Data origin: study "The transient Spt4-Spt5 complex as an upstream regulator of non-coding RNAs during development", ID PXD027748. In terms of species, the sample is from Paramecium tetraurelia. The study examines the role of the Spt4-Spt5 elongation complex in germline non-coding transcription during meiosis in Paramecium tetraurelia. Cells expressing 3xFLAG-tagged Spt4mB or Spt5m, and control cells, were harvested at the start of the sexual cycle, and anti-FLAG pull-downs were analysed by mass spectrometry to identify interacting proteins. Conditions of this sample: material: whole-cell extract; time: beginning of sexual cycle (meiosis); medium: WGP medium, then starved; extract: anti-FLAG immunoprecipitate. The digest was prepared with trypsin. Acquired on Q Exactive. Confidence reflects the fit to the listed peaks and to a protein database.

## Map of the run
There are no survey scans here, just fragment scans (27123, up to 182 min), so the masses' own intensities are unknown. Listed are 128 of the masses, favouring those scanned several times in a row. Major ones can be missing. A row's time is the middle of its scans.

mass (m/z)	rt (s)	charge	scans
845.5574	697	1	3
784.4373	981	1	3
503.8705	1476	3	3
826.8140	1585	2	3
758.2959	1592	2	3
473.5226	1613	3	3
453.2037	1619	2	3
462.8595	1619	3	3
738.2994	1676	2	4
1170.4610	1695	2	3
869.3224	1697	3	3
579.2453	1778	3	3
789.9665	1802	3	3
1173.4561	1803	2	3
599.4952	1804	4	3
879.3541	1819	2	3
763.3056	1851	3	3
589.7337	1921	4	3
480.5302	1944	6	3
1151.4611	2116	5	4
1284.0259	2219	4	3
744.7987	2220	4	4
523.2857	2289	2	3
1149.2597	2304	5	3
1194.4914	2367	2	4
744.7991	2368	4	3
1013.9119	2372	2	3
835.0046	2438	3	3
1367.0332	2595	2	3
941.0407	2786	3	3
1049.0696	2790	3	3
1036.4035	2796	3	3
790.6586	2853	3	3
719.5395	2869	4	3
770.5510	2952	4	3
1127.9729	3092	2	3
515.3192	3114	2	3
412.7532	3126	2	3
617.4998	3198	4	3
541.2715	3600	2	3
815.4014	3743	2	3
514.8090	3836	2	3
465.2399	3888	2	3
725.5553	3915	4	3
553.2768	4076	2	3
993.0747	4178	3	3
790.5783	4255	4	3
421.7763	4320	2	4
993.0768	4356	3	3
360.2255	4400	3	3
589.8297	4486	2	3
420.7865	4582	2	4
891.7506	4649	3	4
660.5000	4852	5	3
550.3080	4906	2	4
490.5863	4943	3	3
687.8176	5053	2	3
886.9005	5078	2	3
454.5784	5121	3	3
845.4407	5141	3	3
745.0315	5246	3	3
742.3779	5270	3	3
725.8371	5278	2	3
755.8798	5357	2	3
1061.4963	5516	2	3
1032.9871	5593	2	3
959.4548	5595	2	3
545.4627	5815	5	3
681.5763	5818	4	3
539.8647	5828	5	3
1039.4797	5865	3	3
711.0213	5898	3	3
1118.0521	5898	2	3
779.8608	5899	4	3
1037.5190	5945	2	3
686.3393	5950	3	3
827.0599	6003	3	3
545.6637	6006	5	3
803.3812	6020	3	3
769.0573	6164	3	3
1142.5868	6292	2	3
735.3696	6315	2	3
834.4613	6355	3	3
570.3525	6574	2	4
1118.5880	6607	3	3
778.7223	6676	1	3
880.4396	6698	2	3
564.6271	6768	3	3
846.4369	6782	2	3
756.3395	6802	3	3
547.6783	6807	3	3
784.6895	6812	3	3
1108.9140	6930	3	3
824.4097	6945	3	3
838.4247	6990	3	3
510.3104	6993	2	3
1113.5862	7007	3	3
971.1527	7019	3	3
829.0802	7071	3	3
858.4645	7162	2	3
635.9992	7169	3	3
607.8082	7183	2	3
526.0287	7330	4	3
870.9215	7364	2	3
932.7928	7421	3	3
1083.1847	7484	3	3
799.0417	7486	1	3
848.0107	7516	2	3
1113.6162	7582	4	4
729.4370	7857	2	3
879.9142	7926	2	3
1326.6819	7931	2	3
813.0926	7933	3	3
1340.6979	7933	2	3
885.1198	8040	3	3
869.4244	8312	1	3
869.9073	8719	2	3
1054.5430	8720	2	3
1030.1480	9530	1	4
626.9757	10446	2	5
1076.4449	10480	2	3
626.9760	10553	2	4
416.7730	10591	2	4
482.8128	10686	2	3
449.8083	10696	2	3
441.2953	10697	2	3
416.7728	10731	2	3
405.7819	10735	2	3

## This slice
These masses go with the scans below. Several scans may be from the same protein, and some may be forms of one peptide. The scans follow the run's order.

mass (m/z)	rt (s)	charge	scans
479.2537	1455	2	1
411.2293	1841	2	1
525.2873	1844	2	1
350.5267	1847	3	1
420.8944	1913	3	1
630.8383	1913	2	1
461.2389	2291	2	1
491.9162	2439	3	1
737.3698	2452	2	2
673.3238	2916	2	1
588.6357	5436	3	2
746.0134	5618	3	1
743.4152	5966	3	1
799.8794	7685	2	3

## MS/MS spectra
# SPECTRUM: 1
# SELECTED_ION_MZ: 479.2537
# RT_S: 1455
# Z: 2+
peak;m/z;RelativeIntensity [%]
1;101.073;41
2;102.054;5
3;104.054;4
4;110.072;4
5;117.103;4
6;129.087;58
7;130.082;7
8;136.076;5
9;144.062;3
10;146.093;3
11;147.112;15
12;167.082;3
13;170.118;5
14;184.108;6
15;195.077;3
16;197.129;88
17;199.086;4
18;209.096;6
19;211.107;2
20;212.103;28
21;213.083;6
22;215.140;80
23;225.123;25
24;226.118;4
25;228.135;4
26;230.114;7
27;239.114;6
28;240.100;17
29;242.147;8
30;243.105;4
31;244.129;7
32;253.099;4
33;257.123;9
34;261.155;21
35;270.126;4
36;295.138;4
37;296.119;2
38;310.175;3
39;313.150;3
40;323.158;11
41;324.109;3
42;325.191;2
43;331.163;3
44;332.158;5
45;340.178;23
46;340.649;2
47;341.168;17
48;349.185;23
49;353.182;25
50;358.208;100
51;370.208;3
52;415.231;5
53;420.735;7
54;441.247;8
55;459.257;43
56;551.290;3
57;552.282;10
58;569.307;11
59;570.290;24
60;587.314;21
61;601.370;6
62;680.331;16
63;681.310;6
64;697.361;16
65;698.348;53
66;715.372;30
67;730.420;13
ID: EIQQTPNK
Confidence: near certain
Peak labels:
mz,ion
358.208,y3
215.140,a2
698.348,y6-NH3
459.257,y4
715.372,y6
212.103,int PN
353.182,b3-H2O
225.123,b2-H2O
570.290,y5-NH3
349.185,y6-H2O^2+
261.155,y2
587.314,y5
147.112,y1
569.307,y5-H2O
257.123,int QQ
441.247,y4-H2O
242.147,int IQ
244.129,y2-NH3
230.114,int QT
184.108,int PN-CO
102.054,a1
295.138,int TPN-H2O
370.208,int IQQ
313.150,int TPN

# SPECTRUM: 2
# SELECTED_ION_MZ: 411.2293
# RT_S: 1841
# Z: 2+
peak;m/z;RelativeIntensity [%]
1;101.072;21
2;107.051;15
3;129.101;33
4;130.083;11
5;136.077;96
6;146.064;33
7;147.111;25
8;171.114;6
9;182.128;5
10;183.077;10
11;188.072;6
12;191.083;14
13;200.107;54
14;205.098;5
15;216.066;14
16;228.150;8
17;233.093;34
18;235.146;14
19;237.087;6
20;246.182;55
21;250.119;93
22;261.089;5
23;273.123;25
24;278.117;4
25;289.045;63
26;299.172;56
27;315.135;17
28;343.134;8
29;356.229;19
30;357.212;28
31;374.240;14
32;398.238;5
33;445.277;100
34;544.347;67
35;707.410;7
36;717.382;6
ID: NYVAQVK
Confidence: near certain
Peak labels:
mz,ion
445.277,y4
136.077,imm. Y
250.119,a2
544.347,y5
299.172,int VAQ
246.182,y2
129.101,y1-H2O
357.212,y3-NH3
147.111,y1
101.072,imm. Q
356.229,y3-H2O
374.240,y3
707.410,y6
171.114,int VA
261.089,b2-NH3
398.238,int VAQV
278.117,b2

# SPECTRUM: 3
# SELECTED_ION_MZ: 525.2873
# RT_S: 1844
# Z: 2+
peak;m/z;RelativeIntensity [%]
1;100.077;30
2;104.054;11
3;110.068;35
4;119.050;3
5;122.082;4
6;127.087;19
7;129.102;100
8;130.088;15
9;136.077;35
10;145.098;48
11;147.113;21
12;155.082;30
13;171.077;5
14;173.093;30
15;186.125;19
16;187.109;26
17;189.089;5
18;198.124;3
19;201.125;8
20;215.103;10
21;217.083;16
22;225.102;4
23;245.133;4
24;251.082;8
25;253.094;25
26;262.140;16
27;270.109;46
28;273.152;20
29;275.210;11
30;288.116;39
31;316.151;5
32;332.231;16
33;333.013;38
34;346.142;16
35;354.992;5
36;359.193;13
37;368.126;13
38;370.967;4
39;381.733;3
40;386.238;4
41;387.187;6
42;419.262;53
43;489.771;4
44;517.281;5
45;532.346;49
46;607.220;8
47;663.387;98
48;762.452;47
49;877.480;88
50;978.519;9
ID: ATDVMLSGKK
Confidence: near certain
Peak labels:
mz,ion
129.102,y1-H2O
663.387,y6
877.480,y8
419.262,y4
532.346,y5
145.098,a2
762.452,y7
270.109,b3-H2O
288.116,b3
173.093,b2
155.082,b2-H2O
187.109,int DV-CO
147.113,y1
186.125,int GK
217.083,int TD
332.231,y3
346.142,int DVM
130.088,y1-NH3
359.193,a4
275.210,y2
104.054,imm. M
215.103,int DV
978.519,y9
201.125,int LS
387.187,b4
316.151,int TDV
189.089,int TD-CO
489.771,y9^2+
386.238,int LSGK
245.133,int ML
381.733,y7^2+

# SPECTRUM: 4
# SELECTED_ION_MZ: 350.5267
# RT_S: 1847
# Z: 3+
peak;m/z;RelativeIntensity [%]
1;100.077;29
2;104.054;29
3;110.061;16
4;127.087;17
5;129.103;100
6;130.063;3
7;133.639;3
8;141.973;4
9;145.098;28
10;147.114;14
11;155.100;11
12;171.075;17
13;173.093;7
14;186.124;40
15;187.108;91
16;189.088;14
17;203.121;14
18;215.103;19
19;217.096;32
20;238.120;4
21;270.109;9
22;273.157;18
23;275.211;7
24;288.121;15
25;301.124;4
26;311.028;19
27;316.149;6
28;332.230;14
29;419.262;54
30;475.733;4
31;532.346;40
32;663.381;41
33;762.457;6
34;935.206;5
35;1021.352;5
Same neutral mass as scan 3, in a different charge state and at about the same time. Recurring here: that scan's b3, y1, y2, y3, y4, y5, y6 and y7.
ID: ATDVMLSGKK
Confidence: near certain
Peak labels:
mz,ion
129.103,y1-H2O
419.262,y4
663.381,y6
532.346,y5
104.054,imm. M
145.098,a2
273.157,int SGK
288.121,b3
147.114,y1
332.230,y3
270.109,b3-H2O
173.093,b2
275.211,y2
762.457,y7

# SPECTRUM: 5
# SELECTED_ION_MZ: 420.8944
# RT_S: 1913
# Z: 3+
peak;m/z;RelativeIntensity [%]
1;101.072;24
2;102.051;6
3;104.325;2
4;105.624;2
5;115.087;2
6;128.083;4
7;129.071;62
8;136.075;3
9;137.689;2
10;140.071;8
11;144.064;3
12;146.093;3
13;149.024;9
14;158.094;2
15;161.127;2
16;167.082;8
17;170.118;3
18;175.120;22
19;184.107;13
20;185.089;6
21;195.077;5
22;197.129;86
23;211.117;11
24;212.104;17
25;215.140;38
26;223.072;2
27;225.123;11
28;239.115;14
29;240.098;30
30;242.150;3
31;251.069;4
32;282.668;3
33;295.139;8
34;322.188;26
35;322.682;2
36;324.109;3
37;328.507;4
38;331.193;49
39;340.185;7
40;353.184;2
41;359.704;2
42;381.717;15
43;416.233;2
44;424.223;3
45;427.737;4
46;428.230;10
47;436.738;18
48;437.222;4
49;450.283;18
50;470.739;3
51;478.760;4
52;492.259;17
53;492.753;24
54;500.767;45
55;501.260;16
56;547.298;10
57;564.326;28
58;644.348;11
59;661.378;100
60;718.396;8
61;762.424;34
Against scan 1, the neutral mass is about 303.17 Da heavier. Moved by the same mass: that scan's y1 to 450.283 (y3 here), y2 to 564.326 (y4 here), y3 to 661.378 (y5 here), y4 to 762.424 (y6 here).
ID: EIQQTPNKFR
Confidence: near certain
Peak labels:
mz,ion
661.378,y5
331.193,y5^2+
500.767,y8-H2O^2+
215.140,a2
762.424,y6
564.326,y4
322.188,y2
101.072,imm. Q
175.120,y1
436.738,y7-H2O^2+
450.283,y3
212.104,int PN
501.260,y8-NH3^2+
381.717,y6^2+
184.107,int PN-CO
644.348,y5-NH3
225.123,b2-H2O
547.298,y4-NH3
340.185,y8^3+
282.668,y4^2+
242.150,int IQ
353.184,b3-H2O
322.682,y5-NH3^2+
158.094,y1-NH3

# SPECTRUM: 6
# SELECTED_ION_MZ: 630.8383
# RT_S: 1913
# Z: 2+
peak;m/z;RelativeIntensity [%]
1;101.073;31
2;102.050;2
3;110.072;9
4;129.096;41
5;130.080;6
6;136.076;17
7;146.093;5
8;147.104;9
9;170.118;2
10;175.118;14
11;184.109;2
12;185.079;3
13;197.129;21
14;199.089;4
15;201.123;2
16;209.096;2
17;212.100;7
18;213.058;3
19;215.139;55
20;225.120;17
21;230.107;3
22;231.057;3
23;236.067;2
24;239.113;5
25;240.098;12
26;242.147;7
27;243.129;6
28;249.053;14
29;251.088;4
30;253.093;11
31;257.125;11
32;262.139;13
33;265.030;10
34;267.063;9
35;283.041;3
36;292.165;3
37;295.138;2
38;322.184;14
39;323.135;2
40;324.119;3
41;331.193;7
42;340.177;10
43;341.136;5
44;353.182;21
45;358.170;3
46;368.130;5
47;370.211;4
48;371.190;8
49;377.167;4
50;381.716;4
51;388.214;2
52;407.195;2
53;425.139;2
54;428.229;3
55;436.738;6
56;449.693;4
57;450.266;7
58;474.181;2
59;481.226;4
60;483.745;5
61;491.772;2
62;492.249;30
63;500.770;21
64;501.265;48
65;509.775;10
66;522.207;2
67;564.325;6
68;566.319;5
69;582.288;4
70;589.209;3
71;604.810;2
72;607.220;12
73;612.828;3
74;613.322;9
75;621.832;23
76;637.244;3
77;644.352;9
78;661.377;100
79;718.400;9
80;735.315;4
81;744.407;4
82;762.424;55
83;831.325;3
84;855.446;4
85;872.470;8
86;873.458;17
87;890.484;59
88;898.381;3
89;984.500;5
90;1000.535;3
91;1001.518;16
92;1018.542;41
Same neutral mass as scan 5, in a different charge state and at about the same time. Recurring here: scan 5's y1, y2, y4, y5, y5^2+, y6 and y6^2+.
ID: EIQQTPNKFR
Confidence: near certain
Peak labels:
mz,ion
661.377,y5
890.484,y7
215.139,a2
762.424,y6
501.265,y8-NH3^2+
1018.542,y8
621.832,prec-H2O^2+
500.770,y8-H2O^2+
353.182,b3-H2O
225.120,b2-H2O
873.458,y7-NH3
1001.518,y8-NH3
175.118,y1
322.184,y2
257.125,int QQ
509.775,y8^2+
644.352,y5-NH3
371.190,b3
872.470,y7-H2O
242.147,int IQ
331.193,y5^2+
564.325,y4
436.738,y7-H2O^2+
566.319,y9^2+
582.288,b5-H2O
370.211,int IQQ
381.716,y6^2+
744.407,y6-H2O
1000.535,y8-H2O
358.170,int QQT

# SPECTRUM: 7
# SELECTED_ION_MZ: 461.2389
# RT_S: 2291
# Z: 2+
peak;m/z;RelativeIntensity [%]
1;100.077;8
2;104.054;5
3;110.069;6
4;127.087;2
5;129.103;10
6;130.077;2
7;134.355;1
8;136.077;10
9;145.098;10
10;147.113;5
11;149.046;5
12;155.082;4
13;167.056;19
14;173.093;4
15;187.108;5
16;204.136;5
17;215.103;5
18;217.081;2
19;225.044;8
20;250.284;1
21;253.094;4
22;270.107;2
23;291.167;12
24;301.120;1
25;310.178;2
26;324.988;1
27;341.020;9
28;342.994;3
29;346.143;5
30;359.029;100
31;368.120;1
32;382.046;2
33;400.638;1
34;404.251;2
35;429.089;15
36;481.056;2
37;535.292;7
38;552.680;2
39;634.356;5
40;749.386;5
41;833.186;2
Compared with scan 4, the neutral mass is about 128.10 Da lighter. Shared peaks include that scan's b2 and y1. Shifted by that mass: that scan's y3 to 204.136 (y2 here), y4 to 291.167 (y3 here), y5 to 404.251 (y4 here), y6 to 535.292 (y5 here), y7 to 634.356 (y6 here).
ID: ATDVMLSGK
Confidence: near certain
Peak labels:
mz,ion
291.167,y3
129.103,y1-H2O
145.098,a2
535.292,y5
346.143,int DVM
104.054,imm. M
749.386,y7
147.113,y1
204.136,y2
634.356,y6
187.108,y2-NH3
155.082,b2-H2O
173.093,b2
404.251,y4
270.107,b3-H2O

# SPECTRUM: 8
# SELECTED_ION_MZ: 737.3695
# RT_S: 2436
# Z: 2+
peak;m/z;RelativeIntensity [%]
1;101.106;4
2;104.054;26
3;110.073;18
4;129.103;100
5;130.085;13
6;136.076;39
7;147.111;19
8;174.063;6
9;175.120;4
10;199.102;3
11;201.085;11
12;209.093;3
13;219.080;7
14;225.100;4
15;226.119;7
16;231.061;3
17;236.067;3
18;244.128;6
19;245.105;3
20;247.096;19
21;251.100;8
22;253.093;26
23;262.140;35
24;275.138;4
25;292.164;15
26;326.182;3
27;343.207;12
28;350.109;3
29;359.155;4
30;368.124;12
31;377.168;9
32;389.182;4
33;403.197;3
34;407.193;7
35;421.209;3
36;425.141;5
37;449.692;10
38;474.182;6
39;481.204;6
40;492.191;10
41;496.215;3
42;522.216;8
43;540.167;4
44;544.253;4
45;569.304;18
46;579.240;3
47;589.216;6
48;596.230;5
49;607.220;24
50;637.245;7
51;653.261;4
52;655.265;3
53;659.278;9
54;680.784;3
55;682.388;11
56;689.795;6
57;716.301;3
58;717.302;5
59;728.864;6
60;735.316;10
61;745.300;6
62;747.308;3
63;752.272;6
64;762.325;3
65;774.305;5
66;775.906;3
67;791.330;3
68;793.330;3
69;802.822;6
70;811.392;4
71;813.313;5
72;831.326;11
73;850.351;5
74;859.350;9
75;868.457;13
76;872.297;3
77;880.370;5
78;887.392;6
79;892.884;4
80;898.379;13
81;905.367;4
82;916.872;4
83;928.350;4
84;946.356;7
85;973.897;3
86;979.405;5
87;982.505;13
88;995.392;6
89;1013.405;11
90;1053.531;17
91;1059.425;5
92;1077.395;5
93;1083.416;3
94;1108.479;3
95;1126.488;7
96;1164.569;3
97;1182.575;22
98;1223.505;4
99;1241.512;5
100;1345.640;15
ID: KYEANGELPEPAR
Confidence: near certain
Peak labels:
mz,ion
136.076,imm. Y
1182.575,y11
569.304,y5
1053.531,y10
1345.640,y12
292.164,b2
868.457,y8
343.207,y3
682.388,y6
728.864,prec-NH3^2+
275.138,b2-NH3
101.106,a1
175.120,y1
1164.569,y11-H2O
421.209,b3
403.197,b3-H2O
326.182,y3-NH3

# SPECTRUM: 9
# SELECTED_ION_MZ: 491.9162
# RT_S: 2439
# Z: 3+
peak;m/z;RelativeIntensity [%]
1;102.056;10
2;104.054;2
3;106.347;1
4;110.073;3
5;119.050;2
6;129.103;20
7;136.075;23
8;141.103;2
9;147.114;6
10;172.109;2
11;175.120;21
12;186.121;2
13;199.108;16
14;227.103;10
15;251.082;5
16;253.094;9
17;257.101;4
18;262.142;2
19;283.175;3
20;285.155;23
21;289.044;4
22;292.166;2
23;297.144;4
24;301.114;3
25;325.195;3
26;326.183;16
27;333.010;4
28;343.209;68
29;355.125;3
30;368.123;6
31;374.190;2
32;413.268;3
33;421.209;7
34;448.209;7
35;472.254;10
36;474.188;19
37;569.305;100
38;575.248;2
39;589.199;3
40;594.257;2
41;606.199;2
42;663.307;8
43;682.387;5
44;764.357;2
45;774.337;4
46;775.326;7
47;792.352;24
The same neutral mass as scan 8, in a different charge state and at about the same time. Recurring here: scan 8's b2, b3, y1, y3, y5 and y6.
ID: KYEANGELPEPAR
Confidence: near certain
Peak labels:
mz,ion
569.305,y5
343.209,y3
792.352,b7
285.155,y5^2+
136.075,imm. Y
175.120,y1
199.108,int PE-CO
326.183,y3-NH3
102.056,imm. E
227.103,int PE
472.254,y4
663.307,b6
775.326,b7-NH3
421.209,b3
682.387,y6
774.337,b7-H2O
301.114,int NGE
764.357,a7
292.166,b2
172.109,y3^2+

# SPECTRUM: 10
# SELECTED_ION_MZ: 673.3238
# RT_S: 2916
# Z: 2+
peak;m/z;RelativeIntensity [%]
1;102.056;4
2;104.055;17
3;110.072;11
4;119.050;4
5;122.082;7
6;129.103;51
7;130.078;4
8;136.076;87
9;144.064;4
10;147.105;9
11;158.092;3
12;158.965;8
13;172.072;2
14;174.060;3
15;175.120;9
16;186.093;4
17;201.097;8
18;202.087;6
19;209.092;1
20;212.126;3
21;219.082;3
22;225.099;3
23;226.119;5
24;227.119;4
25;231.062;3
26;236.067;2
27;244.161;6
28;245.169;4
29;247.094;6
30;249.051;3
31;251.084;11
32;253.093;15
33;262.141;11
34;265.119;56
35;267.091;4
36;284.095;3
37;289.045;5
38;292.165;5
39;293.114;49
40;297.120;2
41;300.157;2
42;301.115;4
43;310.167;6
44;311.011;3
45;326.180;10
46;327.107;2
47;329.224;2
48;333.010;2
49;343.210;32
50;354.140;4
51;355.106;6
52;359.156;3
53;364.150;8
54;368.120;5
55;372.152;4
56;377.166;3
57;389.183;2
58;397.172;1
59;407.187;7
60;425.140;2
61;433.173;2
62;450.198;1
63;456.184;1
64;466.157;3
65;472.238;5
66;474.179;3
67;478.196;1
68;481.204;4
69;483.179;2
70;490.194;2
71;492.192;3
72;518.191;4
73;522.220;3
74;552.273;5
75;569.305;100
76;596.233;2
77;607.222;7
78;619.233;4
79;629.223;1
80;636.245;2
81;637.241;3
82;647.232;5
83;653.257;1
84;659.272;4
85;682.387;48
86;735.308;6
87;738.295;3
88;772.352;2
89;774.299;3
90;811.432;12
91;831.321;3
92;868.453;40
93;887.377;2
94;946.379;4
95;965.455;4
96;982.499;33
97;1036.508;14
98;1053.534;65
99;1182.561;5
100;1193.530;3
Relative to scan 8, the neutral mass is about 128.09 Da lighter. The peaks in common include scan 8's y1, y3, y5, y6, y8, y10 and y11. Moved by the same mass: that scan's b3 to 293.114 (b2 here).
ID: YEANGELPEPAR
Confidence: near certain
Peak labels:
mz,ion
569.305,y5
136.076,imm. Y
1053.534,y10
265.119,a2
293.114,b2
682.387,y6
868.453,y8
982.499,y9
343.210,y3
1036.508,y10-NH3
811.432,y7
326.180,y3-NH3
175.120,y1
364.150,b3
552.273,y5-NH3
1182.561,y11
647.232,b6-NH3
518.191,b5-NH3
301.115,int NGE
102.056,imm. E
372.152,int EANG
158.092,y1-NH3
172.072,int NG
300.157,int GEL
450.198,a4
478.196,b4

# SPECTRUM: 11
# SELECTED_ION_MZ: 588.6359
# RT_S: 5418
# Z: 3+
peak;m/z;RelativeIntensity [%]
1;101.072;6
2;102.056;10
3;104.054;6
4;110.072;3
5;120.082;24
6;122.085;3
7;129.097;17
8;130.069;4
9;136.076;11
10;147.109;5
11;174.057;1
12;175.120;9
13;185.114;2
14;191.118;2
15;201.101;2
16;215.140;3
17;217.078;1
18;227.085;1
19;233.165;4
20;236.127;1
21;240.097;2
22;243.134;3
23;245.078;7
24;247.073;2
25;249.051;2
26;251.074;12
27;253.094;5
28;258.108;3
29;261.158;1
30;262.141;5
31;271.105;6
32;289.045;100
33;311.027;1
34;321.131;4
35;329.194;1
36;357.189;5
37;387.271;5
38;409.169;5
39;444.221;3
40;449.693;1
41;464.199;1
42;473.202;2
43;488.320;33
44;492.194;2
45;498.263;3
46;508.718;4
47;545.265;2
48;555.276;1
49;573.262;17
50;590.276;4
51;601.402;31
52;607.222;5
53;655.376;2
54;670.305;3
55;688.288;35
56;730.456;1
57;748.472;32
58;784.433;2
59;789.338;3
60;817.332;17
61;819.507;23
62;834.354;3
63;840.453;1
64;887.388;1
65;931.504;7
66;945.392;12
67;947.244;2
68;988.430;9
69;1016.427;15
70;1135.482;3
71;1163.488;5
ID: RAESEDEQAFLTVLR
Confidence: near certain
Peak labels:
mz,ion
688.288,b6
488.320,y4
748.472,y6
601.402,y5
120.082,imm. F
819.507,y7
817.332,b7
573.262,b5
1016.427,b9
945.392,b8
102.056,imm. E
175.120,y1
988.430,a9
245.078,int ED
101.072,imm. Q
357.189,b3
1163.488,b10
387.271,y3
409.169,b7^2+
233.165,int FL-CO
508.718,b9^2+
258.108,int EQ
215.140,int LT
789.338,a7
444.221,b4
545.265,a5
473.202,b8^2+
240.097,int EQ-H2O
730.456,y6-H2O
464.199,b8-H2O^2+
261.158,int FL
329.194,a3

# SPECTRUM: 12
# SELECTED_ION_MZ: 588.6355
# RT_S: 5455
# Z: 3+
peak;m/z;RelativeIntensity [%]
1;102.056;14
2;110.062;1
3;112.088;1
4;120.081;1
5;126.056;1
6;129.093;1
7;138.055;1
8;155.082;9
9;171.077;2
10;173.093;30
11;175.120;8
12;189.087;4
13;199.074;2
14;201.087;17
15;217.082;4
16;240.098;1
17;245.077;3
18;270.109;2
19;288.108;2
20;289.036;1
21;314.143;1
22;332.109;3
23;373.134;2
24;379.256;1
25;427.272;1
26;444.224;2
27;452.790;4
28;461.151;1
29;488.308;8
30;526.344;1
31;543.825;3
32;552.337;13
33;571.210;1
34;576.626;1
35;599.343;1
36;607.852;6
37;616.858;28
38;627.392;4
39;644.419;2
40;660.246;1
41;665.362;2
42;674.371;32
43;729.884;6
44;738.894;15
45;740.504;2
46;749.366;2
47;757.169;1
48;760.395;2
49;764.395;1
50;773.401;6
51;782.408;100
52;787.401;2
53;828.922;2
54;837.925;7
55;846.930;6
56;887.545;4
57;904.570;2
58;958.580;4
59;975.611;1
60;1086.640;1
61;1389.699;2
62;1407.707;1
ID: AESEDEQAFLTVLRR
Confidence: near certain
Peak labels:
mz,ion
782.408,y13^2+
674.371,y11^2+
173.093,a2
616.858,y10^2+
201.087,b2
738.894,y12^2+
102.056,imm. E
552.337,y9^2+
175.120,y1
488.308,y8^2+
837.925,y14-H2O^2+
729.884,y12-H2O^2+
773.401,y13-H2O^2+
607.852,y10-H2O^2+
846.930,y14^2+
958.580,y8-NH3
217.082,int ES
627.392,y5-NH3
887.545,y7-NH3
189.087,int ES-CO
452.790,y7^2+
543.825,y9-NH3^2+
332.109,int SED
245.077,int ED
665.362,y11-H2O^2+
270.109,b3-H2O
373.134,int DEQ
904.570,y7
644.419,y5
1086.640,y9-NH3
526.344,y4-NH3
379.256,y6^2+
975.611,y8
120.081,imm. F
112.088,imm. R-NH3
461.151,int ESED

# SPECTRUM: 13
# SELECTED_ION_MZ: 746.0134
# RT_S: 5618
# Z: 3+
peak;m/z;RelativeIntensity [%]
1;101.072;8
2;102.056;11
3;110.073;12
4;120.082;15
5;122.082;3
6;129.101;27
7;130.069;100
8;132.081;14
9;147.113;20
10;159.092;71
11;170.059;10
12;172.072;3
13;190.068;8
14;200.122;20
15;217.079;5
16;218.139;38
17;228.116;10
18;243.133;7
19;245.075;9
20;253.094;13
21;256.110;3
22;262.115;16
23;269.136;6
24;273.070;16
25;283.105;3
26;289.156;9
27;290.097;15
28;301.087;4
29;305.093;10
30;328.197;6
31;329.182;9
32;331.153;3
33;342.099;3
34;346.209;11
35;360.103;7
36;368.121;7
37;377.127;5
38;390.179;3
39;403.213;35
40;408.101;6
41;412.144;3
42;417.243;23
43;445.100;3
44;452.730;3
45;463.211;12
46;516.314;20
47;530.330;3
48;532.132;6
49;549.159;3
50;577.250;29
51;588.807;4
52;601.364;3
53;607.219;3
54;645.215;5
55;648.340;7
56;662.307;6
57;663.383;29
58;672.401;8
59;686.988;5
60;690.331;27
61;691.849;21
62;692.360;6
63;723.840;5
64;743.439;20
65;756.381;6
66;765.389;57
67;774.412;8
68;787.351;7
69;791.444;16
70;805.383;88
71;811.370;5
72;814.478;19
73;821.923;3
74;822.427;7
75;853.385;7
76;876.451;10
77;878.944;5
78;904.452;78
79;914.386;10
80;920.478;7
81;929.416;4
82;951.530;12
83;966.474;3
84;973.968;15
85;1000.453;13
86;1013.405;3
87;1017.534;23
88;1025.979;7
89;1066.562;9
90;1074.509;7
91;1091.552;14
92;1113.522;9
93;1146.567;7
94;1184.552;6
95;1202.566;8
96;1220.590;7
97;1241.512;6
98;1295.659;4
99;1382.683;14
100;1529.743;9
ID: WCSCNIFSTQDHAAAAIAQAK
Confidence: near certain
Peak labels:
mz,ion
159.092,imm. W
765.389,y15^2+
129.101,y1-H2O
417.243,y4
691.849,y14^2+
743.439,y8
147.113,y1
814.478,y9
290.097,b2
120.082,imm. F
973.968,y19^2+
1382.683,y14
110.073,imm. H
951.530,y10
346.209,y3
305.093,int SCN
1529.743,y15
1066.562,y11
329.182,y3-NH3
672.401,y7
101.072,imm. Q
648.340,y13^2+
328.197,y7-NH3^2+
756.381,y15-H2O^2+
408.101,int CSCN
878.944,y17^2+
377.127,b3
588.807,y12-H2O^2+
1295.659,y13
601.364,y6
821.923,y16^2+
530.330,y5

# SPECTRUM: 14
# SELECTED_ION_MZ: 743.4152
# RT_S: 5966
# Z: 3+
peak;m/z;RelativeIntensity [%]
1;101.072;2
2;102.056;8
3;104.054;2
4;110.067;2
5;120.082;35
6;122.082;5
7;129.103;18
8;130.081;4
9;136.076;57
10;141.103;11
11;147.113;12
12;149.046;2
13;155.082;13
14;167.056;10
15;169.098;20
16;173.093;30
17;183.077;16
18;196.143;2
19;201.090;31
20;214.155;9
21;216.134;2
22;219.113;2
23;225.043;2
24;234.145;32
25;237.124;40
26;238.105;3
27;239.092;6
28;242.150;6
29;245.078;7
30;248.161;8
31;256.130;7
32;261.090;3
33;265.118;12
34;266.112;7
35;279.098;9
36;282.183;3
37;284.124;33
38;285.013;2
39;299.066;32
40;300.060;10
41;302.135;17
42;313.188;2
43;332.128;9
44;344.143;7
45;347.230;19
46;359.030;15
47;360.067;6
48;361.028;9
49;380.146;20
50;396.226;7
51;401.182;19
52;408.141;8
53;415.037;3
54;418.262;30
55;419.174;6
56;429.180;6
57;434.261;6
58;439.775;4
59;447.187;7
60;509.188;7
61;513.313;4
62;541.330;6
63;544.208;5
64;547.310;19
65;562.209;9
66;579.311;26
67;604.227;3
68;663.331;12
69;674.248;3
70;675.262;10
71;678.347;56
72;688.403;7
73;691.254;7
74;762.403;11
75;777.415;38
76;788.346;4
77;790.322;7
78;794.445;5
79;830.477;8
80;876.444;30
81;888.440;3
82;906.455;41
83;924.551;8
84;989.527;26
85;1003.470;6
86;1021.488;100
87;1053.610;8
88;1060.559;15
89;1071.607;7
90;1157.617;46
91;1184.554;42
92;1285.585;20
ID: QIAAKGELLFPAINVNDSVTK
Confidence: near certain
Peak labels:
mz,ion
1157.617,y11
120.082,imm. F
876.444,y8
989.527,y9
579.311,y11^2+
347.230,y3
129.103,y1-H2O
1060.559,y10
663.331,y6
147.113,y1
762.403,y7
214.155,a2
102.056,imm. E
248.161,y2
1053.610,b10-H2O
924.551,b9
396.226,int PAIN
242.150,b2
434.261,y4
794.445,b8-NH3
282.183,int PAI
101.072,a1
313.188,b3
Likely also present: EATYDEVMEALSK/2 at m/z 743.34, with y2 234.145, b3 302.135, y5 547.310, y6 678.347, y7 777.415, y8 906.455, y9 1021.488, y10 1184.554

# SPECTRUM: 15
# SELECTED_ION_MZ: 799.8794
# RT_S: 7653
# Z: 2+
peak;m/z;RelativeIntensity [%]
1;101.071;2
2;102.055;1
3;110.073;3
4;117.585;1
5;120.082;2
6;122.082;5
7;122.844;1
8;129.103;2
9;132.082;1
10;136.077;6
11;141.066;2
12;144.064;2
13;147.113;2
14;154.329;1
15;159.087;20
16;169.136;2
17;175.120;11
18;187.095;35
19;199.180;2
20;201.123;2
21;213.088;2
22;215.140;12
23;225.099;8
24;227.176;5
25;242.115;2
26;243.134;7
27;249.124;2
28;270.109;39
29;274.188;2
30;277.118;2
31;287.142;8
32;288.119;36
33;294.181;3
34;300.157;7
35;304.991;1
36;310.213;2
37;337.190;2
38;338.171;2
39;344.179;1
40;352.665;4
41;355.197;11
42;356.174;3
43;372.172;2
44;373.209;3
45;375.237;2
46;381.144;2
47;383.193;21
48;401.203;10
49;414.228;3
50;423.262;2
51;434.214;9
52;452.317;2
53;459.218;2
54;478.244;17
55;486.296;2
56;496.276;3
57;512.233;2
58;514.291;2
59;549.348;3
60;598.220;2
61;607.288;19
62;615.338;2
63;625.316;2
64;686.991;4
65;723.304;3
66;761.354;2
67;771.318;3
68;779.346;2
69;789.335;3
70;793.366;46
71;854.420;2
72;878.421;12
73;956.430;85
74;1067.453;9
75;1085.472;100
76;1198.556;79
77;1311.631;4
ID: GETLLEYWECTVR
Confidence: near certain
Peak labels:
mz,ion
1085.472,y8
956.430,y7
1198.556,y9
793.366,y6
270.109,b3-H2O
288.119,b3
383.193,b4-H2O
607.288,y5
478.244,y4
215.140,int TL
175.120,y1
401.203,b4
1067.453,y8-H2O
243.134,int LE
136.077,imm. Y
227.176,int LL
1311.631,y10
496.276,b5-H2O
373.209,a4
486.296,a5
514.291,b5
375.237,y3
625.316,b6-H2O
274.188,y2
199.180,int LL-CO
201.123,int TV
344.179,int ETL
102.055,imm. E

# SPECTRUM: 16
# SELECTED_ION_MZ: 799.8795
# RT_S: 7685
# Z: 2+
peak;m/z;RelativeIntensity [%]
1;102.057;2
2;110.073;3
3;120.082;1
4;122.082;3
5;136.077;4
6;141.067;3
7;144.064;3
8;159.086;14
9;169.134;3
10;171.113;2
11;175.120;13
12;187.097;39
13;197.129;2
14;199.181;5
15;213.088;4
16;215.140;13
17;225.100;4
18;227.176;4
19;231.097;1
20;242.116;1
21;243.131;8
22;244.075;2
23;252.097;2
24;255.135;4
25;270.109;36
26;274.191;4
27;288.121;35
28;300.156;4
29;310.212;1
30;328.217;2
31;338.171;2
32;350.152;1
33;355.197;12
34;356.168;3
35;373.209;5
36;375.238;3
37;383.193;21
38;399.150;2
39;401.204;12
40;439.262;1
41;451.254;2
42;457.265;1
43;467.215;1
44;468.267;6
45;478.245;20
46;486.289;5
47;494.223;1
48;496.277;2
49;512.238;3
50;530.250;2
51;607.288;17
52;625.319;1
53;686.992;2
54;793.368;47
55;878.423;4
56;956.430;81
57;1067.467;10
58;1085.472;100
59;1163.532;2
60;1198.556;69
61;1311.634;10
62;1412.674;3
The same precursor as scan 15. Recurring here: that scan's y3, y4, y5, y6, y7, y8, y9 and y10.
ID: GETLLEYWECTVR
Confidence: near certain
Peak labels:
mz,ion
1085.472,y8
956.430,y7
1198.556,y9
793.368,y6
270.109,b3-H2O
288.121,b3
383.193,b4-H2O
478.245,y4
607.288,y5
175.120,y1
215.140,int TL
401.204,b4
1067.467,y8-H2O
1311.634,y10
199.181,int LL-CO
373.209,a4
227.176,int LL
213.088,int ET-H2O
136.077,imm. Y
274.191,y2
375.238,y3
197.129,int TL-H2O
496.277,b5-H2O
102.057,imm. E
457.265,int ETLL
625.319,b6-H2O
350.152,int YW
231.097,int ET

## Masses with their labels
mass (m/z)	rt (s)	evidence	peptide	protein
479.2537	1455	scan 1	EIQQTPNK	Adenosylhomocysteinase (A0BCF6)
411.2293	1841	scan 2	NYVAQVK	Adenosylhomocysteinase (A0BCF6)
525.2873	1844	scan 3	ATDVMLSGKK	Adenosylhomocysteinase (A0BCF6)
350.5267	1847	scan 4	ATDVMLSGKK	Adenosylhomocysteinase (A0BCF6)
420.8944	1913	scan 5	EIQQTPNKFR	Adenosylhomocysteinase (A0BCF6)
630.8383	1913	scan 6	EIQQTPNKFR	Adenosylhomocysteinase (A0BCF6)
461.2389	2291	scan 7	ATDVMLSGK	Adenosylhomocysteinase (A0BCF6)
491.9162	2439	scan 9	KYEANGELPEPAR	Adenosylhomocysteinase (A0BCF6)
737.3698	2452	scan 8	KYEANGELPEPAR	Adenosylhomocysteinase (A0BCF6)
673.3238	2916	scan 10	YEANGELPEPAR	Adenosylhomocysteinase (A0BCF6)
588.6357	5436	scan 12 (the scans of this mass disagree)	AESEDEQAFLTVLRR	Adenosylhomocysteinase (A0BCF6)
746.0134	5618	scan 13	WCSCNIFSTQDHAAAAIAQAK	Adenosylhomocysteinase (A0BCF6)
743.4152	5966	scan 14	QIAAKGELLFPAINVNDSVTK	Adenosylhomocysteinase (A0BCF6)
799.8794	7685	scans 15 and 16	GETLLEYWECTVR	Adenosylhomocysteinase (A0BCF6)

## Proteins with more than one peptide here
- Scans 1, 2, 3, 4, 5, 6, 7, 8, 9, 10, 11, 12, 13, 14, 15 and 16: 12 peptides of Adenosylhomocysteinase (GSPATT00004317001, A0BCF6). These scans cover residues 75-95, 104-116, 149-193, 208-228 and 248-257 of its 477 residues.